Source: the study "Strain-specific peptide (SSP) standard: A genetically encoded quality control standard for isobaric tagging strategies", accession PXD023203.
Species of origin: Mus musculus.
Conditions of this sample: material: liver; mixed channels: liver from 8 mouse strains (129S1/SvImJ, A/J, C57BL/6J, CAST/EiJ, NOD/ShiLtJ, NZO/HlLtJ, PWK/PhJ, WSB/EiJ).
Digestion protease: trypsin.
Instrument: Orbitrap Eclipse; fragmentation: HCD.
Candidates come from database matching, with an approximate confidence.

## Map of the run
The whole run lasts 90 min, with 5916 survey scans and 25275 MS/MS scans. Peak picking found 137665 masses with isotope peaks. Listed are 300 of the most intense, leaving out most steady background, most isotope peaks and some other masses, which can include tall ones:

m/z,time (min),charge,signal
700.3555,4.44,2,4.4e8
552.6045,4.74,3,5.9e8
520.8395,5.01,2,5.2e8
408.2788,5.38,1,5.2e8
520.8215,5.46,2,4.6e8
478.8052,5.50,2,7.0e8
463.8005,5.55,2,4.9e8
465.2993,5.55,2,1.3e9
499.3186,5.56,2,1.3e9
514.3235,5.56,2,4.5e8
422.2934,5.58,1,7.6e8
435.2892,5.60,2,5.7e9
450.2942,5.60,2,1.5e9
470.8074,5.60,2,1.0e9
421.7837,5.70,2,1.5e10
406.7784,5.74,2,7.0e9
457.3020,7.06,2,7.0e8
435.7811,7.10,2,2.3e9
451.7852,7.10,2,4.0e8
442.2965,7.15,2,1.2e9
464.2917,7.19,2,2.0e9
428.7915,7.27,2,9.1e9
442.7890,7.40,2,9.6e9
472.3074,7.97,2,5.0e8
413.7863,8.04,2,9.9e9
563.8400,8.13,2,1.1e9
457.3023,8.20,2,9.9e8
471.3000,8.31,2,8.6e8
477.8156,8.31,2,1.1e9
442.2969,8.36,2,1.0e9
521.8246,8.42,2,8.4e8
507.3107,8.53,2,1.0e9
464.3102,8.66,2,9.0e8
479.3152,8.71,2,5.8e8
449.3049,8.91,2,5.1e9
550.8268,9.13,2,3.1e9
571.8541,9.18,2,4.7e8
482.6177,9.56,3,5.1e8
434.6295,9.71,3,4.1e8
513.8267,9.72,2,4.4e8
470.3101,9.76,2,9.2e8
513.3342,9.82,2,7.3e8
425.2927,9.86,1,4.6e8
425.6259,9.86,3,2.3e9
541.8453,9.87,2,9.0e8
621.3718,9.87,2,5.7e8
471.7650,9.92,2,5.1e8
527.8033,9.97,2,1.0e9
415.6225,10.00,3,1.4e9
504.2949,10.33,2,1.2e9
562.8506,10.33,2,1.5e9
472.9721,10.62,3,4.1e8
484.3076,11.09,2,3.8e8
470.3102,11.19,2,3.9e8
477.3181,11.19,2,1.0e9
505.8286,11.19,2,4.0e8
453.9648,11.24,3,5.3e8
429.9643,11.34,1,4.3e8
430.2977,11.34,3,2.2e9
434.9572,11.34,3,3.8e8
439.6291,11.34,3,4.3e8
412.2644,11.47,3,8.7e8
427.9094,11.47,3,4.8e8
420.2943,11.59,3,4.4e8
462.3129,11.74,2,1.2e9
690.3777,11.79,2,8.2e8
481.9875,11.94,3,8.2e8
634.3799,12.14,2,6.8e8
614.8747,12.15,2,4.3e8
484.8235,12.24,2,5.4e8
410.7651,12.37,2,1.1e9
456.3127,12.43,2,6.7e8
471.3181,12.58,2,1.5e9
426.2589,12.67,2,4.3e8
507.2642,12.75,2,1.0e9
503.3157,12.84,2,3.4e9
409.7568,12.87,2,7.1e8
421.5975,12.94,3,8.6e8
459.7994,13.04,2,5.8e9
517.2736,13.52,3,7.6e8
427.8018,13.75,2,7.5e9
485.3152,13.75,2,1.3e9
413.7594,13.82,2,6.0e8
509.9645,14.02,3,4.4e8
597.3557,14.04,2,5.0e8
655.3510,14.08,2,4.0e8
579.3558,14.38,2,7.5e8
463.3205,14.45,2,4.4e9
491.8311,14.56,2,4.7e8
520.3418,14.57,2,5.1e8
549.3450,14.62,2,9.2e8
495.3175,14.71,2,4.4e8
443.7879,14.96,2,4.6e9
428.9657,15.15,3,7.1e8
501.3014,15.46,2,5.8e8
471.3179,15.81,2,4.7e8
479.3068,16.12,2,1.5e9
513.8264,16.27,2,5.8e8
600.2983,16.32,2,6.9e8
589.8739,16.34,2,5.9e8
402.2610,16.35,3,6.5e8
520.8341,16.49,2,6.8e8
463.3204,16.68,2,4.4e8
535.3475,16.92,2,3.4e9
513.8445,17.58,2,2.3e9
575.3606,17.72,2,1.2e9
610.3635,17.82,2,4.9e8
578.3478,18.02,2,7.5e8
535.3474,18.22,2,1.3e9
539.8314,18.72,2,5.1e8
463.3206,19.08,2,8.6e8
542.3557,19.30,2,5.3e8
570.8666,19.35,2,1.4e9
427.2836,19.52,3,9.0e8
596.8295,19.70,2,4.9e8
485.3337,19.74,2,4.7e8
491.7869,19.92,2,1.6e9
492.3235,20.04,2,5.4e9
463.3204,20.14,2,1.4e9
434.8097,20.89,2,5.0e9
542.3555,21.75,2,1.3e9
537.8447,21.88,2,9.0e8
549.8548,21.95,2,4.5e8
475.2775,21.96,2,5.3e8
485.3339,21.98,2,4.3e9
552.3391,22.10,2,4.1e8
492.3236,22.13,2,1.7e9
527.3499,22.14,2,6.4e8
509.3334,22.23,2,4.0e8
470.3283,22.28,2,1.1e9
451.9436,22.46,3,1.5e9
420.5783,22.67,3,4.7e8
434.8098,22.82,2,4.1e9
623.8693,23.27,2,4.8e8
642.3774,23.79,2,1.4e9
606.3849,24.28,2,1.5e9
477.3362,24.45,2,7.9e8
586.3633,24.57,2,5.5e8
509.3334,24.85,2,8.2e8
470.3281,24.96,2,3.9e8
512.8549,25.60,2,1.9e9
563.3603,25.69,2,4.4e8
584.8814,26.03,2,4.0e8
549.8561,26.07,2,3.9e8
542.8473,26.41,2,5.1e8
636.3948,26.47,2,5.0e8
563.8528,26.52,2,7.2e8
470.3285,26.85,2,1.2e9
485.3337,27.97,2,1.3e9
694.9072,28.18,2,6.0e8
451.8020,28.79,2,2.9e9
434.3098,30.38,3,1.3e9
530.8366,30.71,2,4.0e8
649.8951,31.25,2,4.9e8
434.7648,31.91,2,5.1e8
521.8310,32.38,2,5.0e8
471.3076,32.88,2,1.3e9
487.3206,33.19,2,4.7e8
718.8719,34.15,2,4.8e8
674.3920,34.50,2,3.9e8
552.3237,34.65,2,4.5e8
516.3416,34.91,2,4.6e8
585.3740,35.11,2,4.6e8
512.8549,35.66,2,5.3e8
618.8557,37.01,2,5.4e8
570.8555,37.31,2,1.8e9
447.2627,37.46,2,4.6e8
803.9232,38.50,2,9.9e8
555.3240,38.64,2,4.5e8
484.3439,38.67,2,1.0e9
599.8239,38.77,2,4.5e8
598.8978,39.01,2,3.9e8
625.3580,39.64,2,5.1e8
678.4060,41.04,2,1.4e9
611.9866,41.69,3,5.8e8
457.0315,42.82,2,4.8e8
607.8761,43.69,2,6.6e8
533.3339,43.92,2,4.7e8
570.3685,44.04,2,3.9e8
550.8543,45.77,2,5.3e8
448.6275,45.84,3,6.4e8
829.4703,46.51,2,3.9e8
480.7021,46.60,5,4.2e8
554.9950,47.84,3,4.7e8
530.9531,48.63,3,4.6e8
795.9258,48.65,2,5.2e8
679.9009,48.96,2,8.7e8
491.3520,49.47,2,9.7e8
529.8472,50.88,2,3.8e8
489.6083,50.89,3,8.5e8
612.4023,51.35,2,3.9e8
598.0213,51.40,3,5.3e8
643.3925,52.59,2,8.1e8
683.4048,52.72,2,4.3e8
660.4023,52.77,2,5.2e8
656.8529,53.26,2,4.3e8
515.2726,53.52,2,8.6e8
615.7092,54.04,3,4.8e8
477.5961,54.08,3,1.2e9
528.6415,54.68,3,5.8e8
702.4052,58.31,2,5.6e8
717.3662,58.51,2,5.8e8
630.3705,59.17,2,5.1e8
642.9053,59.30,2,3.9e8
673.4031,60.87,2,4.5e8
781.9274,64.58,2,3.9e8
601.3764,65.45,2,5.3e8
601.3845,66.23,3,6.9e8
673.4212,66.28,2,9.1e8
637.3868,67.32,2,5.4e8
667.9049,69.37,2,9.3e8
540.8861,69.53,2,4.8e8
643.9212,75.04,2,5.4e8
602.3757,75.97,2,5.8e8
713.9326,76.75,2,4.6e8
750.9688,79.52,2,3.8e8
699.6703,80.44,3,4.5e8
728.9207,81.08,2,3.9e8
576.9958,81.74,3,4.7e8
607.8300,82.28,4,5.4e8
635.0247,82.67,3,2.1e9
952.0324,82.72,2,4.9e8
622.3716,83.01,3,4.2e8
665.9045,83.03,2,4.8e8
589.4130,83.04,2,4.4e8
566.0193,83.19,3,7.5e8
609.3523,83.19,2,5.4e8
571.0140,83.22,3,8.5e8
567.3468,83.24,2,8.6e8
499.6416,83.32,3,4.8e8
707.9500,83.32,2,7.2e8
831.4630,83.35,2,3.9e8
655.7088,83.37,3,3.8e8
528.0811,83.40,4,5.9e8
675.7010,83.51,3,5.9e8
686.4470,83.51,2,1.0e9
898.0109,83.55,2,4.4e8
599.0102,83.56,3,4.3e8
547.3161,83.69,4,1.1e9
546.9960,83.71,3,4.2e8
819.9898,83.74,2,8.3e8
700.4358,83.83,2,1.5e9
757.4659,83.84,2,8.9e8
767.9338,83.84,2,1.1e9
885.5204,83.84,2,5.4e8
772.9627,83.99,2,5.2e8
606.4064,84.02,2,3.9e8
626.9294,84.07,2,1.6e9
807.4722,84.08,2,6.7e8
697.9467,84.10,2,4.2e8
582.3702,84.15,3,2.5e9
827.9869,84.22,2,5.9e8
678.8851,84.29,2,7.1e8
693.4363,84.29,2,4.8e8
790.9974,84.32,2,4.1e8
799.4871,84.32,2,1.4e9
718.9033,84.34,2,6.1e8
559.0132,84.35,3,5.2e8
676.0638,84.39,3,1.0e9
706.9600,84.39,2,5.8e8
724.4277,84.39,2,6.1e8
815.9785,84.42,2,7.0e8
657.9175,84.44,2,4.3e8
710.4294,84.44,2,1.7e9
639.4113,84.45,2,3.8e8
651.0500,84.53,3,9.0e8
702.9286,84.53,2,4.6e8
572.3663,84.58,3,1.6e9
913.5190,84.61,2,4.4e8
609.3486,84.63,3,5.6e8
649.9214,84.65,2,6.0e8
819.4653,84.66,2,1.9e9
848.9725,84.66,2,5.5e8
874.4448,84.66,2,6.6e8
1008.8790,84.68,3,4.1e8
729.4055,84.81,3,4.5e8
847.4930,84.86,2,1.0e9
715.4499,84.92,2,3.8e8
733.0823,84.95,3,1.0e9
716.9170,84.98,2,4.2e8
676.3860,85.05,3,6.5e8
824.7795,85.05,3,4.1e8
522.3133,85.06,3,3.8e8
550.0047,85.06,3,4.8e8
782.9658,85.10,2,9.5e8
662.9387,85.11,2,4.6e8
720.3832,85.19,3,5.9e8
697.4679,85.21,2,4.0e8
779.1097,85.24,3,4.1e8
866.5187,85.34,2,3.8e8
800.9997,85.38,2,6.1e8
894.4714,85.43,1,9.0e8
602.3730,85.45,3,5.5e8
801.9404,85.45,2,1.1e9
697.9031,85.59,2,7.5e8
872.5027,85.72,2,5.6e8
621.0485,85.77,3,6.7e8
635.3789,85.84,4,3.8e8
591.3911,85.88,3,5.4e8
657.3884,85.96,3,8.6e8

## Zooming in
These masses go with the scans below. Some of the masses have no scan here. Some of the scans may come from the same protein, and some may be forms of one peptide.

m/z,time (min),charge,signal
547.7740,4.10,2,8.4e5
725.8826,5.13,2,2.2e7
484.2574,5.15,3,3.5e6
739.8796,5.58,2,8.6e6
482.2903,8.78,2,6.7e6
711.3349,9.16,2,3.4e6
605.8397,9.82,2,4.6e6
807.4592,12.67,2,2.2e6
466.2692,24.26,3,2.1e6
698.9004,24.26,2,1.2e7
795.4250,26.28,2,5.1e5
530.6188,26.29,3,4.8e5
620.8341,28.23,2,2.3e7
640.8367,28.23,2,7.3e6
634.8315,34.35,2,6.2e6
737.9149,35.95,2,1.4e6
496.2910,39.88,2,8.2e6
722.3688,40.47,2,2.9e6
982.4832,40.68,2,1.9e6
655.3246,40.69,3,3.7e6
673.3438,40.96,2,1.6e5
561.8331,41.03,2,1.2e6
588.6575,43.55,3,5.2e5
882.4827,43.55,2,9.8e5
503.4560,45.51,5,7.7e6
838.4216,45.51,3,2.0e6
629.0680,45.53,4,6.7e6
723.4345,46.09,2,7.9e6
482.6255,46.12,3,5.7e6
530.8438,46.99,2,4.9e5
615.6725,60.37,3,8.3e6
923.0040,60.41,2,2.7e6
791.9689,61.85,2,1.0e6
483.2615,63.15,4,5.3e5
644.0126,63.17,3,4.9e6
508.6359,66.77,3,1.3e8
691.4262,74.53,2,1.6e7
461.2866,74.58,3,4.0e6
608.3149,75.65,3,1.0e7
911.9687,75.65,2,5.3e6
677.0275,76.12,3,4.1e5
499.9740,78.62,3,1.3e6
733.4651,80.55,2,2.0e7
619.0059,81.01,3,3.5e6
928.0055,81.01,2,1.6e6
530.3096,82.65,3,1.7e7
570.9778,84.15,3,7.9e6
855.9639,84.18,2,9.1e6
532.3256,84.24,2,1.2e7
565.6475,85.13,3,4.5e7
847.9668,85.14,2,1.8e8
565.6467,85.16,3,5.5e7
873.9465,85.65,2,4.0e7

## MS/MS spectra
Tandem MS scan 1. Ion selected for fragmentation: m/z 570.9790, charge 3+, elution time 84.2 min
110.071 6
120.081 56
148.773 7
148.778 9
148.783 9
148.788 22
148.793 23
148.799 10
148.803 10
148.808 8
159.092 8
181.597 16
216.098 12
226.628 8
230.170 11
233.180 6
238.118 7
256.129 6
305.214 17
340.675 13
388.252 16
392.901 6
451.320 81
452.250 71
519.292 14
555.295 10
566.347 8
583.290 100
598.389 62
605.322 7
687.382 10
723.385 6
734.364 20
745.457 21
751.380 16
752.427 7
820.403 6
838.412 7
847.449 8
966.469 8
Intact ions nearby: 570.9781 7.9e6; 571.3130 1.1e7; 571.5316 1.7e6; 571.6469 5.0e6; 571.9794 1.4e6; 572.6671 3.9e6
Top hit: (tmtpro)-M(ox)MPASQFFK(tmtpro)
Est. probability: 98%
Fragment ions:
Imm-F	120.081
int. SQ	216.098
int. PAS-18	238.118
int. PAS	256.129
tag ion	305.214
y(1)	451.320
b(1)	452.250
b(2)-64	519.292
a(2)	555.295
b(2)	583.290
y(2)	598.389
b(4)-64	687.382
a(4)	723.385
y(3)	745.457
b(4)	751.380
b(5)-18	820.403
b(5)	838.412
b(6)	966.469

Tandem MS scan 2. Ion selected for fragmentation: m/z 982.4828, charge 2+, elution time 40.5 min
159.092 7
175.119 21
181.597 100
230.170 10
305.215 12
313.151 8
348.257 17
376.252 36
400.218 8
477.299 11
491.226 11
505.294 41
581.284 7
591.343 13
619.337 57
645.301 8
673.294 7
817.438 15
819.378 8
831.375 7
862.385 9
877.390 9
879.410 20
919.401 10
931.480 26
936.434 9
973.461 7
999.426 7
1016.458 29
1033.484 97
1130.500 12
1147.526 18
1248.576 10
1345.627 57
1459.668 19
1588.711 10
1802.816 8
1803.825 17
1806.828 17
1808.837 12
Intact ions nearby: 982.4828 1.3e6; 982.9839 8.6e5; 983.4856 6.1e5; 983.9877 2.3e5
Top hit: (tmtpro)-AENPTNPGPGGSGYWR
Est. probability: 99%
Fragment ions:
Imm-W	159.092
y(1)	175.119
tag ion	305.215
int. NPT	313.151
a(1)	348.257
b(1)	376.252
a(2)	477.299
b(2)	505.294
y(4)	581.284
a(3)	591.343
b(3)	619.337
b(5)	817.438
y(8)-17	862.385
y(8)	879.410
y(9)-17	919.401
b(6)	931.480
y(9)	936.434
y(10)-17	1016.458
y(10)	1033.484
y(11)-17	1130.500
y(11)	1147.526
y(12)	1248.576
y(13)	1345.627
y(14)	1459.668
y(15)	1588.711

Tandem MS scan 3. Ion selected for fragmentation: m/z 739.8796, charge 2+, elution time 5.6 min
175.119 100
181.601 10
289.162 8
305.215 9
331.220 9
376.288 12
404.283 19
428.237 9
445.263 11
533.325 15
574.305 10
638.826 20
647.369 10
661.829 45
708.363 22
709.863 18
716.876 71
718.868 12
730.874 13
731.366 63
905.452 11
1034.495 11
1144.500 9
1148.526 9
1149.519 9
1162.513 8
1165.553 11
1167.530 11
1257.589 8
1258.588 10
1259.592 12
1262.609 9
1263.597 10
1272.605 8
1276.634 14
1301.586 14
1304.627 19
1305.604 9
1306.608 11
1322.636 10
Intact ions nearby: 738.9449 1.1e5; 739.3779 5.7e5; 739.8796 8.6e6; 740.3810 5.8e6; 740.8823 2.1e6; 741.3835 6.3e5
Top hit: (tmtpro)-VENT(fo)EENRR
Est. probability: 90%
Fragment ions:
y(1)	175.119
tag ion	305.215
y(2)	331.220
a(1)	376.288
b(1)	404.283
y(3)-17	428.237
y(3)	445.263
b(2)	533.325
y(4)	574.305
b(3)	647.369
precursor-18^2+	730.874
precursor-17^2+	731.366
b(5)	905.452
b(6)	1034.495

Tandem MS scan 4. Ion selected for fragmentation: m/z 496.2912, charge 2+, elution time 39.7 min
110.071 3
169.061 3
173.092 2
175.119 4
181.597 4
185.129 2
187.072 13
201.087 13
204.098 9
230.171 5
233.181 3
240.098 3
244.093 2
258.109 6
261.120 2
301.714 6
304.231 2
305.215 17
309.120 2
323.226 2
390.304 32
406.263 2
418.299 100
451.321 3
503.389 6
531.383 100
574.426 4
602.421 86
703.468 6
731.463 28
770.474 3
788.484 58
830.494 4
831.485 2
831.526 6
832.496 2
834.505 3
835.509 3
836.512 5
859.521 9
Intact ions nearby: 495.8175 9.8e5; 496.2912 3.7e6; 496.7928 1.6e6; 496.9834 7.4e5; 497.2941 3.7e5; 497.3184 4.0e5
Top hit: (tmtpro)-IIAEGAN
Est. probability: 99%
Fragment ions:
int. AE-28	173.092
int. IA	185.129
y(2)-17	187.072
int. AE	201.087
y(2)	204.098
int. AEG-18	240.098
y(3)-17	244.093
int. AEG	258.109
y(3)	261.120
tag ion	305.215
a(1)	390.304
b(1)	418.299
a(2)	503.389
b(2)	531.383
a(3)	574.426
b(3)	602.421
a(4)	703.468
b(4)	731.463
b(5)-18	770.474
b(5)	788.484
a(6)	831.526
b(6)	859.521

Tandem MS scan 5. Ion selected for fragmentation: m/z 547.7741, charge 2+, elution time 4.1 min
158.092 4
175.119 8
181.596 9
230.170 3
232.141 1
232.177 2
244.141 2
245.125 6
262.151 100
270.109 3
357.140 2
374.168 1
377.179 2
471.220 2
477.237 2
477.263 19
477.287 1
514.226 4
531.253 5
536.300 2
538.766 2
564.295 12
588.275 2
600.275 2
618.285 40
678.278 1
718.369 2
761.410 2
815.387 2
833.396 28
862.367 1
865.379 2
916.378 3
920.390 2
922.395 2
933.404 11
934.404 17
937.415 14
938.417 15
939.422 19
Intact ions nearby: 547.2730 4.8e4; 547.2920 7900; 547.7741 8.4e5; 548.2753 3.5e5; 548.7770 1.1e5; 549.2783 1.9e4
Top hit: (tmtpro)-GDSPGDSR
Est. probability: 99%
Fragment ions:
y(1)-17	158.092
y(1)	175.119
y(2)-18	244.141
y(2)-17	245.125
y(2)	262.151
int. PGD	270.109
int. DSPG	357.140
y(3)	377.179
b(2)	477.263
y(5)-17	514.226
y(5)	531.253
a(3)	536.300
precursor-18^2+	538.766
b(3)	564.295
y(6)-18	600.275
y(6)	618.285
b(5)	718.369
b(6)-18	815.387
b(6)	833.396

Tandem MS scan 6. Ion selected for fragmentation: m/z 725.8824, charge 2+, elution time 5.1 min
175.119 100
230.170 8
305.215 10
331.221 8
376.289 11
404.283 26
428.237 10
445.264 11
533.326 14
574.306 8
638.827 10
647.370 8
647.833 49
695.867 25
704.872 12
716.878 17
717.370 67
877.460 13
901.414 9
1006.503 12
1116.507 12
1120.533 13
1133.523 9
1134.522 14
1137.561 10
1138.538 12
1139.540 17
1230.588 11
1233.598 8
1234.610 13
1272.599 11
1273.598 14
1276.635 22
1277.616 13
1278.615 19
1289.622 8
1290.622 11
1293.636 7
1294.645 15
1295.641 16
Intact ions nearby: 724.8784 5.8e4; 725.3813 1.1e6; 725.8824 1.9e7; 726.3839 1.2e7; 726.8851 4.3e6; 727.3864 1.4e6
Compared with scan 3, the neutral mass is about 27.99 Da lighter. Recurring here: scan 3's b(1), b(2), b(3), y(1), y(2), y(3) and y(4). Moved by the same mass: scan 3's b(5) to 877.460, b(6) to 1006.503.
Top hit: (tmtpro)-VENTEENRR
Est. probability: 99%
Fragment ions:
y(1)	175.119
tag ion	305.215
y(2)	331.221
a(1)	376.289
b(1)	404.283
y(3)-17	428.237
y(3)	445.264
b(2)	533.326
y(4)	574.306
b(8)^2+	638.827
b(3)	647.370
precursor-18^2+	716.878
precursor-17^2+	717.370
b(5)	877.460
y(7)-17	901.414
b(6)	1006.503
b(8)	1276.635

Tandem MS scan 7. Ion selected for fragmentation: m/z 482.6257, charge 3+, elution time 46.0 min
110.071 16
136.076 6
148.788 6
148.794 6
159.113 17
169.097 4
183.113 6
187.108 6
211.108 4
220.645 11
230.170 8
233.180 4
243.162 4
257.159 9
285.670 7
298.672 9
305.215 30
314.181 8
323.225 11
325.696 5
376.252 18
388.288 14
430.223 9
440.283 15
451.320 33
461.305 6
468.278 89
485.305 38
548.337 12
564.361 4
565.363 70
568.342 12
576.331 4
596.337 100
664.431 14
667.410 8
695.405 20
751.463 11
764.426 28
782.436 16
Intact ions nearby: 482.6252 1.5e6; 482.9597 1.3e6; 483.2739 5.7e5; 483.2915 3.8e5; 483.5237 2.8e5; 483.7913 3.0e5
Top hit: (tmtpro)-YQVSVNK(tmtpro)
Est. probability: 99%
Fragment ions:
Imm-Y	136.076
int. VS-28	159.113
int. VS-18	169.097
int. VS	187.108
tag ion	305.215
a(1)	440.283
y(1)	451.320
b(1)	468.278
y(2)-17	548.337
y(2)	565.363
a(2)	568.342
b(2)	596.337
y(3)	664.431
a(3)	667.410
b(3)	695.405
y(4)	751.463
b(4)-18	764.426
b(4)	782.436

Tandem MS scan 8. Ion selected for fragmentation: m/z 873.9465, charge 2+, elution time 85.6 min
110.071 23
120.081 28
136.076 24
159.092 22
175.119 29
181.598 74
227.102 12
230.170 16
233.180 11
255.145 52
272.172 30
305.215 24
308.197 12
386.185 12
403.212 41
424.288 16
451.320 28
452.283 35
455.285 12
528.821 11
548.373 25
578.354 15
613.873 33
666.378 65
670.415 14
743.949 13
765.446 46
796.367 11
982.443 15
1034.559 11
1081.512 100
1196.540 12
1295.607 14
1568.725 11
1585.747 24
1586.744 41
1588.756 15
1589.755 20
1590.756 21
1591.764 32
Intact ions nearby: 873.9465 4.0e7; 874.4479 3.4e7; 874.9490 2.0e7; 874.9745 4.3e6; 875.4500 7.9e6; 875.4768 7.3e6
Top hit: (tmtpro)-FVDVWTYEMPR
Est. probability: 99%
Fragment ions:
Imm-F	120.081
Imm-Y	136.076
Imm-W	159.092
y(1)	175.119
y(2)-17	255.145
y(2)	272.172
tag ion	305.215
y(3)-17	386.185
y(3)	403.212
a(1)	424.288
b(1)	452.283
b(3)	666.378
b(4)	765.446
y(6)	796.367
y(7)	982.443
b(6)-18	1034.559
y(8)	1081.512
y(9)	1196.540
y(10)	1295.607

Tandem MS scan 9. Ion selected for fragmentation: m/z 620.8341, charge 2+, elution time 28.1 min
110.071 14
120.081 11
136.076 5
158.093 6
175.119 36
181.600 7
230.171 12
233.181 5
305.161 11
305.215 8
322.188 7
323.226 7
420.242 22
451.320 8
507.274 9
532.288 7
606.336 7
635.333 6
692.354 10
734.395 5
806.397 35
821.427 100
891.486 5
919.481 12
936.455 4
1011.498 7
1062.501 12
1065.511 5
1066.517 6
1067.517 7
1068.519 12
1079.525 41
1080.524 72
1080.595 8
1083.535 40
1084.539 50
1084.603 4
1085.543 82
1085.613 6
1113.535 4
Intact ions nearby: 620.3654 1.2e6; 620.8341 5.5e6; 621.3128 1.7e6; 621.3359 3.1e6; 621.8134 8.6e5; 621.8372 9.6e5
Top hit: (tmtpro)-DSQGNLFR
Est. probability: 99%
Fragment ions:
Imm-F	120.081
y(1)-17	158.093
y(1)	175.119
y(2)-17	305.161
tag ion	305.215
y(2)	322.188
b(1)	420.242
b(2)	507.274
y(4)-17	532.288
y(5)	606.336
b(3)	635.333
b(4)	692.354
y(6)	734.395
b(5)	806.397
y(7)	821.427
a(6)	891.486
b(6)	919.481

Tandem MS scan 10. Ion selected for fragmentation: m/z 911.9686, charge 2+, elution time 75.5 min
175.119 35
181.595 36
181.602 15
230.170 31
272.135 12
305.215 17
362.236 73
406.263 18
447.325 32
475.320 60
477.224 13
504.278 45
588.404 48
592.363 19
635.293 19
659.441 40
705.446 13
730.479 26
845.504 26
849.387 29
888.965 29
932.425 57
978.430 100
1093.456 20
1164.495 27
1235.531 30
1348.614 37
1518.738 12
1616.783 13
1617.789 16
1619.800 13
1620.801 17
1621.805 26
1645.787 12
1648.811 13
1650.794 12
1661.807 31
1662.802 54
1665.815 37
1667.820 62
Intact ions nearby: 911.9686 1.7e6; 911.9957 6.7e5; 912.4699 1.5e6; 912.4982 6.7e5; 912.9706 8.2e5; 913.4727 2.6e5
Top hit: (tmtpro)-GILAADES(fo)VGTMGNR
Est. probability: 85%
Other candidates: something unlisted, probability 15%
Fragment ions:
y(1)	175.119
y(2)-17	272.135
tag ion	305.215
b(1)	362.236
a(2)	447.325
b(2)	475.320
y(4)	477.224
b(3)	588.404
y(6)	635.293
b(4)	659.441
b(5)	730.479
b(6)	845.504
y(8)	849.387
y(9)	978.430
y(10)	1093.456
y(11)	1164.495
y(12)	1235.531
y(13)	1348.614
a(14)	1620.801
a(14) isotope	1621.805
b(14)	1648.811

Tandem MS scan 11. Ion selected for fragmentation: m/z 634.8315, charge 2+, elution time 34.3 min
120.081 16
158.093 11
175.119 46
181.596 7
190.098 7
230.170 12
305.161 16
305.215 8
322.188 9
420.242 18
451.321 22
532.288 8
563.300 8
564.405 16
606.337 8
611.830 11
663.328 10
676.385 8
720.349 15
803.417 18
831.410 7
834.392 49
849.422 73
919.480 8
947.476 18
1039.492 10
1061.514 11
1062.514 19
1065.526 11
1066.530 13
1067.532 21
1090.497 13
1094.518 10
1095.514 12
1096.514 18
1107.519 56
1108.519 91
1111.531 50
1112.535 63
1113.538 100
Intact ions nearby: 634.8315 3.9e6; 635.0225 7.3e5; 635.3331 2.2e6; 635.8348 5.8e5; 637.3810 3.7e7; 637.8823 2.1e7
Against scan 9, this peptide measures about 27.99 Da heavier. Shared peaks include that scan's b(1), y(1), y(2) and y(5). Shifted by that mass: scan 9's b(3) to 663.328, b(4) to 720.349, b(5) to 834.392, b(6) to 947.476, y(7) to 849.422.
Top hit: (tmtpro)-DS(fo)QGNLFR
Est. probability: 90%
Fragment ions:
Imm-F	120.081
y(1)-17	158.093
y(1)	175.119
y(2)-17	305.161
tag ion	305.215
y(2)	322.188
b(1)	420.242
y(4)-17	532.288
y(5)	606.337
b(3)	663.328
b(4)	720.349
y(7)-18	831.410
b(5)	834.392
y(7)	849.422
a(6)	919.480
b(6)	947.476

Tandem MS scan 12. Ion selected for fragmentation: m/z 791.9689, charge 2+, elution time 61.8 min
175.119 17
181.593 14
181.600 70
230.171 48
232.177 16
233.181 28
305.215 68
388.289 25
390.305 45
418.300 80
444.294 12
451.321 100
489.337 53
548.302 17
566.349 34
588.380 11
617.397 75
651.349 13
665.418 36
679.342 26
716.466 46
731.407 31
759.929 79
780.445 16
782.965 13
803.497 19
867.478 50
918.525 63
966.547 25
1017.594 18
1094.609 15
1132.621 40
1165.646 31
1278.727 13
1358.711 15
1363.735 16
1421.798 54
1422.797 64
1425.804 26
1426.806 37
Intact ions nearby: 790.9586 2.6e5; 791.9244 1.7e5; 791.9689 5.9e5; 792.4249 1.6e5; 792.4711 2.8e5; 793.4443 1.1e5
Top hit: (tmtpro)-LAQVSDVDK(tmtpro)
Est. probability: 99%
Fragment ions:
tag ion	305.215
a(1)	390.305
b(1)	418.300
y(1)	451.321
b(2)	489.337
y(2)	566.349
b(3)	617.397
y(3)	665.418
b(4)	716.466
y(4)	780.445
precursor-18^2+	782.965
b(5)	803.497
y(5)	867.478
b(6)	918.525
y(6)	966.547
b(7)	1017.594
y(7)	1094.609
b(8)	1132.621
y(8)	1165.646

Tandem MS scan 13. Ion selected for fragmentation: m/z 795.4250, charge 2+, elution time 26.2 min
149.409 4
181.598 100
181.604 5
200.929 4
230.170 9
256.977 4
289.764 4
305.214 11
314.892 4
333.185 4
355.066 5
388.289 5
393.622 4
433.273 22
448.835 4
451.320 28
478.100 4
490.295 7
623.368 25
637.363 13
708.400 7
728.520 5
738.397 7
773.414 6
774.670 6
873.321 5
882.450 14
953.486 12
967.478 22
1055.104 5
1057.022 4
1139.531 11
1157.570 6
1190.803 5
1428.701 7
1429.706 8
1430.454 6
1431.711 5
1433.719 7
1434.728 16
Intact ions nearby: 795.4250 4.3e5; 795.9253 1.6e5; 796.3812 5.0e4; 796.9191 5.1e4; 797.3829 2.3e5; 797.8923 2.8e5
Top hit: (tmtpro)-QGFASGDGDK(tmtpro)
Est. probability: 99%
Fragment ions:
tag ion	305.214
b(1)	433.273
y(1)	451.320
b(2)	490.295
y(3)	623.368
b(3)	637.363
b(4)	708.400
y(4)	738.397
y(6)	882.450
y(7)	953.486
b(7)	967.478
b(9)	1139.531
y(9)	1157.570

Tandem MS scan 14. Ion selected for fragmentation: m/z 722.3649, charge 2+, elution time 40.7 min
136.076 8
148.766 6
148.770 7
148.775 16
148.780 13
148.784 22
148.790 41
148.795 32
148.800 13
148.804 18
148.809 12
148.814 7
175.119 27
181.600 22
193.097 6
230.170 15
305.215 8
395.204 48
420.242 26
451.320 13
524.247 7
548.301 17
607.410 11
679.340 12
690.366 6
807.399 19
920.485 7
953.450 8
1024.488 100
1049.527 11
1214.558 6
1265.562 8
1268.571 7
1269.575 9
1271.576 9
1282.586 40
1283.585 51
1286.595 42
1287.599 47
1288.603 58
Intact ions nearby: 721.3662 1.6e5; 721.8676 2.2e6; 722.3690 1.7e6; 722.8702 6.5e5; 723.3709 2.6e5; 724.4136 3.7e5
Top hit: (tmtpro)-DAGMQLQ(deam)GYR
Est. probability: 99%
Fragment ions:
Imm-Y	136.076
y(1)	175.119
tag ion	305.215
y(3)	395.204
b(1)	420.242
y(4)	524.247
b(3)	548.301
b(4)	679.340
b(5)	807.399
b(6)	920.485
y(8)	953.450
y(9)	1024.488
b(7)	1049.527

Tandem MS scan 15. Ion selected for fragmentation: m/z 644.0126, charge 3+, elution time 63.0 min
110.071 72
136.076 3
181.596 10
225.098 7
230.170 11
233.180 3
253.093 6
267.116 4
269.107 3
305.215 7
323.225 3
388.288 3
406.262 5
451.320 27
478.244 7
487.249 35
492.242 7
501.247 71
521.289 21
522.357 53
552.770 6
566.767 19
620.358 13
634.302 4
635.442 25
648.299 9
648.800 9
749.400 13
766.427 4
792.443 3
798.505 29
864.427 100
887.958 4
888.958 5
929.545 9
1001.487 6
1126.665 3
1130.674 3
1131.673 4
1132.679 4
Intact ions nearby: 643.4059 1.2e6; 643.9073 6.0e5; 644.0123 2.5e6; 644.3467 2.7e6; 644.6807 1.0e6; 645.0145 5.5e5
Top hit: (tmtpro)-TDVEDHMYIAK(tmtpro)
Est. probability: 99%
Fragment ions:
Imm-H	110.071
Imm-Y	136.076
int. DH-28	225.098
int. DH	253.093
int. HM	269.107
tag ion	305.215
b(1)	406.262
y(1)	451.320
b(6)-18^2+	492.242
b(6)^2+	501.247
b(2)	521.289
y(2)	522.357
b(7)^2+	566.767
b(3)	620.358
y(3)	635.442
b(8)^2+	648.299
b(8)^2+ isotope	648.800
b(4)	749.400
y(4)	798.505
b(5)	864.427
y(5)	929.545
b(6)	1001.487

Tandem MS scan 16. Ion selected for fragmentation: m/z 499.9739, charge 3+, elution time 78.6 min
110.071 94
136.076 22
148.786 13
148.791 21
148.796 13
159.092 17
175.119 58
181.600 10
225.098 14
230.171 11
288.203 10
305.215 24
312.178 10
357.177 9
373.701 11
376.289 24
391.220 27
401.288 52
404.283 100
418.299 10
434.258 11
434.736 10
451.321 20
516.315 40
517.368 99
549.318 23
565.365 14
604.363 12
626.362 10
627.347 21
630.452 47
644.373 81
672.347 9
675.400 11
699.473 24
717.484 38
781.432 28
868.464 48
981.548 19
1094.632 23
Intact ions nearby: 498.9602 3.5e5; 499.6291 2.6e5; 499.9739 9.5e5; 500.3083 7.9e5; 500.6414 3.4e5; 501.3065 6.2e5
Top hit: (tmtpro)-VLLSHQDLLR
Est. probability: 99%
Fragment ions:
Imm-H	110.071
y(1)	175.119
int. SH	225.098
y(2)	288.203
tag ion	305.215
int. QDL	357.177
a(1)	376.289
y(6)^2+	391.220
y(3)	401.288
b(1)	404.283
y(7)^2+	434.736
y(4)	516.315
b(2)	517.368
b(7)^2+	549.318
y(5)-18	626.362
y(5)-17	627.347
b(3)	630.452
y(5)	644.373
b(4)-18	699.473
b(4)	717.484
y(6)	781.432
y(7)	868.464
y(8)	981.548
y(9)	1094.632

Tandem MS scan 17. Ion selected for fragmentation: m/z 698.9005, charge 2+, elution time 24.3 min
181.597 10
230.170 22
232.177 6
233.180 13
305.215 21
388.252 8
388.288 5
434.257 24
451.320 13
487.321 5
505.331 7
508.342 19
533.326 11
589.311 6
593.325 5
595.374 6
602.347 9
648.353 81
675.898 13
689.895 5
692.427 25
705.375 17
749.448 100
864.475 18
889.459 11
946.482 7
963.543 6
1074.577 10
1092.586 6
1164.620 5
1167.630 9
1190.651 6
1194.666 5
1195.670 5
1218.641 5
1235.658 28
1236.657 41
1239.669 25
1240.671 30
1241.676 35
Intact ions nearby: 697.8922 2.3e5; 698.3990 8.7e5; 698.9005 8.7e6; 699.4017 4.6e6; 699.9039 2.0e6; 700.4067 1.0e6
Top hit: (tmtpro)-T(fo)VDGPSGK(tmtpro)
Est. probability: 90%
Fragment ions:
tag ion	305.215
b(1)	434.257
y(1)	451.320
a(2)	505.331
y(2)	508.342
b(2)	533.326
y(3)	595.374
b(3)	648.353
precursor-18^2+	689.895
y(4)	692.427
b(4)	705.375
y(5)	749.448
y(6)	864.475
b(6)	889.459
b(7)	946.482
y(7)	963.543

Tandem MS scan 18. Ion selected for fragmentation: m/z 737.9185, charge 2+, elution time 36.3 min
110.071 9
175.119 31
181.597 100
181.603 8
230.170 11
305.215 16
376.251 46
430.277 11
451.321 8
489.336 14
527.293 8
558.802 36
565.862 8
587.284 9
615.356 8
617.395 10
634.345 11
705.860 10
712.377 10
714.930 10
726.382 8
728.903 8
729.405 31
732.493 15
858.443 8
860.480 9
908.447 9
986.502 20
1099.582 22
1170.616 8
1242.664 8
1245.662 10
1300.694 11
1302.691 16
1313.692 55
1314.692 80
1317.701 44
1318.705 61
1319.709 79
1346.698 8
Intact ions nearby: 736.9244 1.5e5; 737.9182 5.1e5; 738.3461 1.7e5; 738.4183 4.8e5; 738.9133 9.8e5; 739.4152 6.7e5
Top hit: (tmtpro)-AIQENANALAR
Est. probability: 99%
Fragment ions:
y(1)	175.119
tag ion	305.215
b(1)	376.251
y(4)	430.277
b(2)	489.336
y(5)-17	527.293
y(6)	615.356
b(3)	617.395
y(7)-17	712.377
y(7)	729.405
y(8)	858.443
b(5)	860.480
y(9)	986.502
y(10)	1099.582

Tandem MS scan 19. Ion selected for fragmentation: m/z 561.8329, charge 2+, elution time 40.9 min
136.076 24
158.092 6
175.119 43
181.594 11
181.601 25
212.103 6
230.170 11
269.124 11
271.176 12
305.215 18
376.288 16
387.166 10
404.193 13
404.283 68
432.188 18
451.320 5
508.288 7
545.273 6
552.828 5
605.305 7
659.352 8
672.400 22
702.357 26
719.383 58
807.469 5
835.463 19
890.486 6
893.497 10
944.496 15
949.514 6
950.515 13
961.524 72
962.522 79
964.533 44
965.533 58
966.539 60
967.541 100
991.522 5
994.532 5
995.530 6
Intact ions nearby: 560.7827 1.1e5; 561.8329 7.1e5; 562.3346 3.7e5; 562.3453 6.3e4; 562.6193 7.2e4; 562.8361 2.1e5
Top hit: (tmtpro)-VPNGYLR
Est. probability: 99%
Fragment ions:
Imm-Y	136.076
y(1)-17	158.092
y(1)	175.119
int. PNG	269.124
y(2)-17	271.176
tag ion	305.215
a(1)	376.288
b(1)	404.283
int. PNGY	432.188
y(4)	508.288
int. PNGYL	545.273
precursor-18^2+	552.828
y(5)-17	605.305
b(4)	672.400
y(6)-17	702.357
y(6)	719.383
a(5)	807.469
b(5)	835.463

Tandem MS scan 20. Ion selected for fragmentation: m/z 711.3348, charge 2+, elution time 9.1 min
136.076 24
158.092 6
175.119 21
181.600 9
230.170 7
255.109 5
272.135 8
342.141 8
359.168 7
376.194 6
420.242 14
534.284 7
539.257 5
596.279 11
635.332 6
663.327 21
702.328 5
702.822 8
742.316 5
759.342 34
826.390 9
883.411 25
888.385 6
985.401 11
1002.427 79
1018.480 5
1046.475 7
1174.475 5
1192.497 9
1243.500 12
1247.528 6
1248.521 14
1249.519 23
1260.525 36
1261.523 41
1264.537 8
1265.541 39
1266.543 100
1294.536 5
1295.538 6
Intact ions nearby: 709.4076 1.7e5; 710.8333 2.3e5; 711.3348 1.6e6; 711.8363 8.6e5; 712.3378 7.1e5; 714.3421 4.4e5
Top hit: (tmtpro)-DNEYGYSNR
Est. probability: 99%
Fragment ions:
Imm-Y	136.076
y(1)-17	158.092
y(1)	175.119
y(2)-17	272.135
y(3)-17	359.168
y(3)	376.194
b(1)	420.242
b(2)	534.284
y(4)	539.257
y(5)	596.279
a(3)	635.332
b(3)	663.327
precursor-18^2+	702.328
precursor-17^2+	702.822
y(6)-17	742.316
y(6)	759.342
b(4)	826.390
b(5)	883.411
y(7)	888.385
y(8)-17	985.401
y(8)	1002.427
a(6)	1018.480
b(6)	1046.475

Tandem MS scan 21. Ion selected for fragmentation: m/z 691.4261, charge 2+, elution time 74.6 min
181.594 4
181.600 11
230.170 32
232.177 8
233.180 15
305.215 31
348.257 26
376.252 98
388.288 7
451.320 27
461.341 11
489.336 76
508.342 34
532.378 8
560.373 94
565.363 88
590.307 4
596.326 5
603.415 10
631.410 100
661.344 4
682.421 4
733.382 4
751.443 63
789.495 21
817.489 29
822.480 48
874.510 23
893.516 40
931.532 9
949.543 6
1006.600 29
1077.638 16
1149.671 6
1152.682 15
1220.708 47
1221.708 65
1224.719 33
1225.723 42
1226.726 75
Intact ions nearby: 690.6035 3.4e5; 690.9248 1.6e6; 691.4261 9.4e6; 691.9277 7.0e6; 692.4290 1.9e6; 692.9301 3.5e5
Top hit: (tmtpro)-ALAAWGGK(tmtpro)
Est. probability: 99%
Fragment ions:
tag ion	305.215
a(1)	348.257
b(1)	376.252
y(1)	451.320
a(2)	461.341
b(2)	489.336
y(2)	508.342
a(3)	532.378
b(3)	560.373
y(3)	565.363
a(4)	603.415
b(4)	631.410
precursor-18^2+	682.421
y(4)	751.443
a(5)	789.495
b(5)	817.489
y(5)	822.480
b(6)	874.510
y(6)	893.516
b(7)	931.532
y(7)	1006.600

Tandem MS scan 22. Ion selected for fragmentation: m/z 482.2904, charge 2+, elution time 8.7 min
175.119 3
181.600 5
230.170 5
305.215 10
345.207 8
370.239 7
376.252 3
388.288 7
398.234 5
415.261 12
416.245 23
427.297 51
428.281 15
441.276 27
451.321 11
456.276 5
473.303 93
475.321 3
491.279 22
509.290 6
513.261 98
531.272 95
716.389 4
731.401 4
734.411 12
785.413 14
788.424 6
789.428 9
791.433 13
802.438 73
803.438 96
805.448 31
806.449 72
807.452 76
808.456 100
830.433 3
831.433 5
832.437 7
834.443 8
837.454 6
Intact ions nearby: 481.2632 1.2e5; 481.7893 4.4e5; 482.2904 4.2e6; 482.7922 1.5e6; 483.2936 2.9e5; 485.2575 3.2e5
Top hit: no reliable match

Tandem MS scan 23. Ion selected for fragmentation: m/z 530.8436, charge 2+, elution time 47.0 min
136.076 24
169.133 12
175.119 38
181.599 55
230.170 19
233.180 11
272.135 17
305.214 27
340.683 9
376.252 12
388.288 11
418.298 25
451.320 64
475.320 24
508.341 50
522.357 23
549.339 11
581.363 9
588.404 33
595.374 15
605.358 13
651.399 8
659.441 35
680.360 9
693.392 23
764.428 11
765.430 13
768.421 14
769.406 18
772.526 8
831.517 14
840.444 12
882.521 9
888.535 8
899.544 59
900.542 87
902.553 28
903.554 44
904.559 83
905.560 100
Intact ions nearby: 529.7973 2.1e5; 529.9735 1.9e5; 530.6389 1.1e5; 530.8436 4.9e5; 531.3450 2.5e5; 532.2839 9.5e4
Top hit: (tmtpro)-AVIALNR
Est. probability: 99%
Fragment ions:
y(1)	175.119
y(2)-17	272.135
tag ion	305.214
b(1)	376.252
b(2)	475.320
b(3)	588.404
b(4)	659.441
b(5)	772.526

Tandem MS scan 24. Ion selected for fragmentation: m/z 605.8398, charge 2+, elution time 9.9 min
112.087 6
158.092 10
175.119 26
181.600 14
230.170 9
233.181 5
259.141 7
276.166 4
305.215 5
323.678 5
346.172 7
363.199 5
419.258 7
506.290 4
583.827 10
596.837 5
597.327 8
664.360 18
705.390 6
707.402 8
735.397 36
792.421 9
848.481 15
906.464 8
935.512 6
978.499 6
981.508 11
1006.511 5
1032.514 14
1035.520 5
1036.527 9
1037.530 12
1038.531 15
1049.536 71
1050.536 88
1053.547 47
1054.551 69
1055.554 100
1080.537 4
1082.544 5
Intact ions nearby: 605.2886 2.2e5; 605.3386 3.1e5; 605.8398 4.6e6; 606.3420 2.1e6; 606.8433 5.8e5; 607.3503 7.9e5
Top hit: (tmtpro)-NSTGALSTR
Est. probability: 99%
Fragment ions:
Imm-R-17	112.087
y(1)-17	158.092
y(1)	175.119
y(2)-17	259.141
y(2)	276.166
tag ion	305.215
y(3)-17	346.172
y(3)	363.199
b(1)	419.258
b(2)	506.290
precursor-18^2+	596.837
precursor-17^2+	597.327
b(4)	664.360
y(7)	705.390
a(5)	707.402
b(5)	735.397
y(8)	792.421
b(6)	848.481
b(7)	935.512

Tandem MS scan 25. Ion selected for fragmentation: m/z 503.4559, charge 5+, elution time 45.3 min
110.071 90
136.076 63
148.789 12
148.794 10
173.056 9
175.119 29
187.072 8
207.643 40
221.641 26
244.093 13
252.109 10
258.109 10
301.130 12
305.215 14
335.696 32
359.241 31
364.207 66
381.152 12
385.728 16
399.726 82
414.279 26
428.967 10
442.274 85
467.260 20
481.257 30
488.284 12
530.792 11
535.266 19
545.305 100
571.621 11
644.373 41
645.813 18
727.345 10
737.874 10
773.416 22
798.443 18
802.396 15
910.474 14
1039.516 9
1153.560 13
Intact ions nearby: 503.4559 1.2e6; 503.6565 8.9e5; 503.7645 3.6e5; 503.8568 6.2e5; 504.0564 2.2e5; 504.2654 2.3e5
Top hit: (tmtpro)-HIDGAYVYHNEHEVGEAIR
Est. probability: 99%
Fragment ions:
Imm-H	110.071
Imm-Y	136.076
int. DG	173.056
y(1)	175.119
int. GE	187.072
b(1)^2+	221.641
int. NE	244.093
int. HN	252.109
int. GEA	258.109
int. YH	301.130
tag ion	305.215
b(3)^2+	335.696
y(3)	359.241
b(4)^2+	364.207
int. HNE	381.152
b(5)^2+	399.726
a(1)	414.279
b(1)	442.274
b(6)^2+	481.257
y(4)	488.284
b(7)^2+	530.792
b(11)^3+	535.266
y(5)	545.305
y(6)	644.373
y(11)^2+	645.813
y(12)^2+	727.345
b(10)^2+	737.874
y(7)	773.416
b(5)	798.443
b(11)^2+	802.396
y(8)	910.474
y(9)	1039.516
y(10)	1153.560

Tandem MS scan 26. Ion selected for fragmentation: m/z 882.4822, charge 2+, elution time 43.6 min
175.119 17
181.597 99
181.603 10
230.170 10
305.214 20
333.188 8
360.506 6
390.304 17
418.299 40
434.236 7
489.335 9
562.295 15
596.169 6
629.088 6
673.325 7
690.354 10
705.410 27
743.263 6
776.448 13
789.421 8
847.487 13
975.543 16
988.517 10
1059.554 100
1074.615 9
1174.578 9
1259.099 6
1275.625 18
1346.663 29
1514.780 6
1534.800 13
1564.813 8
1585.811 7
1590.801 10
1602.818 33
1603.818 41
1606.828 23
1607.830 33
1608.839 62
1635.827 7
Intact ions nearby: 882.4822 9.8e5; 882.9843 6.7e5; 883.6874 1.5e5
Top hit: (tmtpro)-LATDAAQVQGATGTR
Est. probability: 99%
Fragment ions:
y(1)	175.119
tag ion	305.214
y(3)	333.188
a(1)	390.304
b(1)	418.299
y(4)	434.236
b(2)	489.335
y(6)	562.295
y(7)-17	673.325
y(7)	690.354
b(4)	705.410
b(5)	776.448
y(8)	789.421
b(6)	847.487
b(7)	975.543
y(10)	988.517
y(11)	1059.554
b(8)	1074.615
y(12)	1174.578
y(13)	1275.625
y(14)	1346.663

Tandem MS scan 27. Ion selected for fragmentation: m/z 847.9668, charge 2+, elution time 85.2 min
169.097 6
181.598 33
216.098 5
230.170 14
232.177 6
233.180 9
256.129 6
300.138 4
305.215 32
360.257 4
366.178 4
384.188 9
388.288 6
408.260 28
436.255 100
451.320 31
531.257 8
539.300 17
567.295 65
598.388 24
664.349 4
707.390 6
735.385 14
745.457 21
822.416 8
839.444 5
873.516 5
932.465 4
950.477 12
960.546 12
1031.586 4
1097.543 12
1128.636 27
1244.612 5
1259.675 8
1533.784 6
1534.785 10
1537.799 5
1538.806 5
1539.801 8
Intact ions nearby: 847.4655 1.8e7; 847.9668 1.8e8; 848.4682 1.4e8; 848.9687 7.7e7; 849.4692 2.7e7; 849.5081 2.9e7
Compared with scan 1, the neutral mass is about 16.00 Da lighter. The peaks in common include scan 1's y(1), y(2) and y(3). Moved by the same mass: scan 1's b(1) to 436.255, b(2) to 567.295, b(4) to 735.385, b(5) to 822.416, b(6) to 950.477.
Top hit: (tmtpro)-MMPASQFFK(tmtpro)
Est. probability: 99%
Fragment ions:
int. PA	169.097
int. SQ	216.098
int. PAS	256.129
int. MPA	300.138
tag ion	305.215
int. PASQ	384.188
a(1)	408.260
b(1)	436.255
y(1)	451.320
int. PASQF	531.257
a(2)	539.300
b(2)	567.295
y(2)	598.388
b(3)	664.349
a(4)	707.390
b(4)	735.385
y(3)	745.457
b(5)	822.416
y(4)	873.516
b(6)-18	932.465
b(6)	950.477
y(5)	960.546
y(6)	1031.586
b(7)	1097.543
y(7)	1128.636
b(8)	1244.612
y(8)	1259.675

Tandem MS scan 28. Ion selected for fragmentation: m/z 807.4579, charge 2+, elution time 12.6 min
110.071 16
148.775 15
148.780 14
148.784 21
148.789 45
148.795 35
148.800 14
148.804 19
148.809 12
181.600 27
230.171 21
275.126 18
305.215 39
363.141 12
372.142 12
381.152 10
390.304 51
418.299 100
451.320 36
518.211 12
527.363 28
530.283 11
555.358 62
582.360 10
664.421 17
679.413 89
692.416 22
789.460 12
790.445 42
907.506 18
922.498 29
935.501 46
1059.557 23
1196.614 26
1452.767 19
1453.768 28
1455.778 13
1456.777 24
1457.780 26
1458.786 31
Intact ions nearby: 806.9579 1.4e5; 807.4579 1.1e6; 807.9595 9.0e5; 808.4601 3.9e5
Top hit: (tmtpro)-IHHDQPMK(tmtpro)
Est. probability: 99%
Fragment ions:
Imm-H	110.071
int. HH	275.126
tag ion	305.215
int. HDQ	381.152
a(1)	390.304
b(1)	418.299
y(1)	451.320
int. HHDQ	518.211
a(2)	527.363
y(6)^2+	530.283
b(2)	555.358
y(2)	582.360
a(3)	664.421
y(3)	679.413
b(3)	692.416
y(4)-18	789.460
y(4)-17	790.445
a(5)	907.506
y(5)	922.498
b(5)	935.501
y(6)	1059.557
y(7)	1196.614

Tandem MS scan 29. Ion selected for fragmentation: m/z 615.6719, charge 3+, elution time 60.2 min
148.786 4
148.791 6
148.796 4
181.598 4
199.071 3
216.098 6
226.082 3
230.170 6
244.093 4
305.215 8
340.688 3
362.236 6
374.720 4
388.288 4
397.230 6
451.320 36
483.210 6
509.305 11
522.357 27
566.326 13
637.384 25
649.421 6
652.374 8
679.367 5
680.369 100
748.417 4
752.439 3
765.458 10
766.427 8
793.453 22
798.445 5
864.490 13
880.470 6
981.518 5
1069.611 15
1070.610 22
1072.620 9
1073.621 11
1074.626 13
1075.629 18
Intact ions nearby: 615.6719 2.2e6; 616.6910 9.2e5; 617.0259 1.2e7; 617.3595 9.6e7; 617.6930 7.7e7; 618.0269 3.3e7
Top hit: (tmtpro)-GFGNIATNEDAK(tmtpro)
Est. probability: 99%
Fragment ions:
int. TN	216.098
int. NE-18	226.082
int. NE	244.093
tag ion	305.215
b(1)	362.236
y(1)	451.320
b(2)	509.305
y(2)	522.357
b(3)	566.326
y(3)	637.384
a(4)	652.374
b(4)	680.369
y(4)-18	748.417
a(5)	765.458
y(4)	766.427
b(5)	793.453
b(6)	864.490
y(5)	880.470
y(6)	981.518

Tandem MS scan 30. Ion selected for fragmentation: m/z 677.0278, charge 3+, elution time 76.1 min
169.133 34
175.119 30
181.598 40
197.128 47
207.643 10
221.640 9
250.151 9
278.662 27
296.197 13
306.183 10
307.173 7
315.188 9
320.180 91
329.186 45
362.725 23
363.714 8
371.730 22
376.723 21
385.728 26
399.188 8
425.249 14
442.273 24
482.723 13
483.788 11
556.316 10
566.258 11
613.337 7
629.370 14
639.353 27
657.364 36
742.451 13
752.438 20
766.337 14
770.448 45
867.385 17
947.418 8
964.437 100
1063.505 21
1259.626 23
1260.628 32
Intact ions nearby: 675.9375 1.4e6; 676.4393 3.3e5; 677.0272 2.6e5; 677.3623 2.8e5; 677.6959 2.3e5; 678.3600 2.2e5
Top hit: (tmtpro)-HGGTIPVVPTAEFQ(deam)DR
Est. probability: 95%
Fragment ions:
int. PV-28	169.133
y(1)	175.119
int. PV	197.128
b(1)^2+	221.640
b(2)^2+	250.151
b(3)^2+	278.662
int. PVV	296.197
b(4)-18^2+	320.180
b(4)^2+	329.186
b(5)-18^2+	376.723
b(5)^2+	385.728
int. PTAE	399.188
b(6)-18^2+	425.249
b(1)	442.273
y(8)^2+	482.723
b(7)^2+	483.788
b(3)	556.316
y(4)	566.258
a(4)	629.370
b(4)-18	639.353
b(4)	657.364
a(5)	742.451
b(5)-18	752.438
y(6)	766.337
b(5)	770.448
y(7)	867.385
y(8)-17	947.418
y(8)	964.437
y(9)	1063.505
y(11)	1259.626
y(11) isotope	1260.628

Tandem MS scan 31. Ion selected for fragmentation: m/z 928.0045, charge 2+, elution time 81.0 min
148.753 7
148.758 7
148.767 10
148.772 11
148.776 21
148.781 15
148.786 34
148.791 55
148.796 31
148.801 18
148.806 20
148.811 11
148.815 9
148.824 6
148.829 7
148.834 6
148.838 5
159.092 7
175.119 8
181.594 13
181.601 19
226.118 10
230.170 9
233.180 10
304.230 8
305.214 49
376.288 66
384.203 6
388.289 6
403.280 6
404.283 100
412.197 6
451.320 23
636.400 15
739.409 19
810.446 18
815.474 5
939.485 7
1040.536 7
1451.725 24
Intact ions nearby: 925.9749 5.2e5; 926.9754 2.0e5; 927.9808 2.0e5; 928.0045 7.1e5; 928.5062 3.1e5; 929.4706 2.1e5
Top hit: (tmtpro)-VPGAWTEACGQK(tmtpro)
Est. probability: 99%
Fragment ions:
Imm-W	159.092
int. PGA	226.118
tag ion	305.214
a(1)	376.288
b(1)	404.283
int. PGAW	412.197
y(1)	451.320
y(3)	636.400
y(4)	739.409
y(5)	810.446
b(5)	815.474
y(6)	939.485
y(7)	1040.536
y(11)	1451.725

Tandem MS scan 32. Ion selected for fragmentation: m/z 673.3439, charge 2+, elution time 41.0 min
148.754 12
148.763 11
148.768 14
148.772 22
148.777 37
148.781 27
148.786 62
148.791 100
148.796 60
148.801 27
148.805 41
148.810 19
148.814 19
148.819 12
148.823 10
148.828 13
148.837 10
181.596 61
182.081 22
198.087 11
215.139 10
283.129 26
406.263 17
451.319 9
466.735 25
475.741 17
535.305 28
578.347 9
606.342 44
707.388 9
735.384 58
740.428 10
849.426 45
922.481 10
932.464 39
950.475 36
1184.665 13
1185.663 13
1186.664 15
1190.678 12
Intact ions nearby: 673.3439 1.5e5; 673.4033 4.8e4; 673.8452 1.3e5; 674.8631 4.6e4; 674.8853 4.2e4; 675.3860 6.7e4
Top hit: (tmtpro)-TEAENTITY
Est. probability: 99%
Fragment ions:
y(1)	182.081
y(2)	283.129
b(1)	406.263
b(2)	535.305
a(3)	578.347
b(3)	606.342
a(4)	707.388
b(4)	735.384
b(5)	849.426
a(6)	922.481
b(6)-18	932.464
b(6)	950.475

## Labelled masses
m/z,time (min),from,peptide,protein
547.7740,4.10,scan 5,(tmtpro)-GDSPGDSR,Fga
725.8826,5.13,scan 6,(tmtpro)-VENTEENRR,Aldob (or a close relative)
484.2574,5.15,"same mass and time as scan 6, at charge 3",(tmtpro)-VENTEENRR,Aldob (or a close relative)
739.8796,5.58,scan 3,(tmtpro)-VENT(fo)EENRR,Aldob (or a close relative)
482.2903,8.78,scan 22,unassigned,-
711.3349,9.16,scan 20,(tmtpro)-DNEYGYSNR,Gapdh (or a close relative)
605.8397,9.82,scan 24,(tmtpro)-NSTGALSTR,Abcb4
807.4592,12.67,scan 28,(tmtpro)-IHHDQPMK(tmtpro),Ugt2b17
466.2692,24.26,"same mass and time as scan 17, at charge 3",(tmtpro)-T(fo)VDGPSGK(tmtpro),Gapdh
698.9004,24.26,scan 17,(tmtpro)-T(fo)VDGPSGK(tmtpro),Gapdh
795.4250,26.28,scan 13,(tmtpro)-QGFASGDGDK(tmtpro),Got2
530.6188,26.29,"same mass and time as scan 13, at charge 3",(tmtpro)-QGFASGDGDK(tmtpro),Got2
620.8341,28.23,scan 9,(tmtpro)-DSQGNLFR,Aldob
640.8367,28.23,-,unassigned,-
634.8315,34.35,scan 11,(tmtpro)-DS(fo)QGNLFR,Aldob
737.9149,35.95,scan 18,(tmtpro)-AIQENANALAR,Aldob
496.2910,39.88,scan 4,(tmtpro)-IIAEGAN,Glud1
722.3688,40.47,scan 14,(tmtpro)-DAGMQLQ(deam)GYR,Got2
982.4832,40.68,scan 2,(tmtpro)-AENPTNPGPGGSGYWR,Fga
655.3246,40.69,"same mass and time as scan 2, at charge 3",(tmtpro)-AENPTNPGPGGSGYWR,Fga
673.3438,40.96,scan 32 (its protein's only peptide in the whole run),(tmtpro)-TEAENTITY,Fcgr2 (rests on one peptide)
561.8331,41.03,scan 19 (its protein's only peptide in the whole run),(tmtpro)-VPNGYLR,Acp5 (rests on one peptide)
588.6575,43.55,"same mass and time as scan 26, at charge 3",(tmtpro)-LATDAAQVQGATGTR,Abcb4
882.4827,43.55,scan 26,(tmtpro)-LATDAAQVQGATGTR,Abcb4
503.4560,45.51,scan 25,(tmtpro)-HIDGAYVYHNEHEVGEAIR,Akr1d1
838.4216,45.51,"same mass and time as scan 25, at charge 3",(tmtpro)-HIDGAYVYHNEHEVGEAIR,Akr1d1
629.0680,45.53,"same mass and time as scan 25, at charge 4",(tmtpro)-HIDGAYVYHNEHEVGEAIR,Akr1d1
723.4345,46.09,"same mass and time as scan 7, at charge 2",(tmtpro)-YQVSVNK(tmtpro),Fgb
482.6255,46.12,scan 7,(tmtpro)-YQVSVNK(tmtpro),Fgb
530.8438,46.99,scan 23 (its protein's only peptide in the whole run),(tmtpro)-AVIALNR,Gpcpd1 (rests on one peptide)
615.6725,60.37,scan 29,(tmtpro)-GFGNIATNEDAK(tmtpro),Fgb
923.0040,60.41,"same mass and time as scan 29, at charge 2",(tmtpro)-GFGNIATNEDAK(tmtpro),Fgb
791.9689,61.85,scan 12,(tmtpro)-LAQVSDVDK(tmtpro),Aldh1l1
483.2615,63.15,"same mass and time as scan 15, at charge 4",(tmtpro)-TDVEDHMYIAK(tmtpro),Aldh1l1
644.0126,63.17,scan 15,(tmtpro)-TDVEDHMYIAK(tmtpro),Aldh1l1
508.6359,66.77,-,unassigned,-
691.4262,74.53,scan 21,(tmtpro)-ALAAWGGK(tmtpro),Aldob
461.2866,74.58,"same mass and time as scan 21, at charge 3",(tmtpro)-ALAAWGGK(tmtpro),Aldob
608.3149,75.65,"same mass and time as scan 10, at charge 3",(tmtpro)-GILAADES(fo)VGTMGNR,Aldob
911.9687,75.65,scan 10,(tmtpro)-GILAADES(fo)VGTMGNR,Aldob
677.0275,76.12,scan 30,(tmtpro)-HGGTIPVVPTAEFQ(deam)DR,Glud1
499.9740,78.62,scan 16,(tmtpro)-VLLSHQDLLR,Clec4g
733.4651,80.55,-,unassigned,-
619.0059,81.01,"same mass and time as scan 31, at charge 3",(tmtpro)-VPGAWTEACGQK(tmtpro),Aldh1l1
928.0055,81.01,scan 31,(tmtpro)-VPGAWTEACGQK(tmtpro),Aldh1l1
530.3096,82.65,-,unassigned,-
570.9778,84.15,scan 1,(tmtpro)-M(ox)MPASQFFK(tmtpro),Aldh1l1
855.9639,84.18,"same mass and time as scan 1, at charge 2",(tmtpro)-M(ox)MPASQFFK(tmtpro),Aldh1l1
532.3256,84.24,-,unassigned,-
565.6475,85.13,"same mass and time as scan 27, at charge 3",(tmtpro)-MMPASQFFK(tmtpro),Aldh1l1
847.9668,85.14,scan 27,(tmtpro)-MMPASQFFK(tmtpro),Aldh1l1
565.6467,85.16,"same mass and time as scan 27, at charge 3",(tmtpro)-MMPASQFFK(tmtpro),Aldh1l1
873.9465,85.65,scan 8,(tmtpro)-FVDVWTYEMPR,Ugt2b17

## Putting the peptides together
- Scans 1, 12, 15, 27 and 31: 4 peptides of Cytosolic 10-formyltetrahydrofolate dehydrogenase (Aldh1l1, Q8R0Y6). These scans cover residues 230-241, 299-307, 455-463 and 792-802 of its 902 residues.
- Scans 2 and 5: 2 peptides of Fibrinogen alpha chain (Fga, E9PV24). These scans cover residues 273-280 and 296-311 of its 789 residues.
- Scans 3, 6, 9, 10, 11, 18 and 21: 5 peptides of Fructose-bisphosphate aldolase B (Aldob, Q91Y97). These scans cover residues 29-43, 49-57, 88-95, 163-173 and 310-317 of its 364 residues. 1 of the peptides could also come from a close relative.
- Scans 4 and 30: 2 peptides of Glutamate dehydrogenase 1, mitochondrial (Glud1, P26443). These scans cover residues 400-406 and 481-496 of its 558 residues.
- Scans 7 and 29: 2 peptides of Fibrinogen beta chain (Fgb, Q8K0E8). These scans cover residues 292-303 and 358-364 of its 481 residues.
- Scans 8 and 28: 2 peptides of UDP-glucuronosyltransferase 2B17 (Ugt2b17, P17717). These scans cover residues 93-103 and 449-456 of its 530 residues.
- Scans 13 and 14: 2 peptides of Aspartate aminotransferase, mitochondrial (Got2, P05202). These scans cover residues 171-180 and 247-256 of its 430 residues.
- Scans 17 and 20: 2 peptides of Glyceraldehyde-3-phosphate dehydrogenase (Gapdh, P16858). These scans cover residues 185-192 and 313-321 of its 333 residues. 1 of the peptides could also come from a close relative.
- Scans 24 and 26: 2 peptides of Phosphatidylcholine translocator ABCB4 (Abcb4, P21440). These scans cover residues 805-828 of its 1276 residues.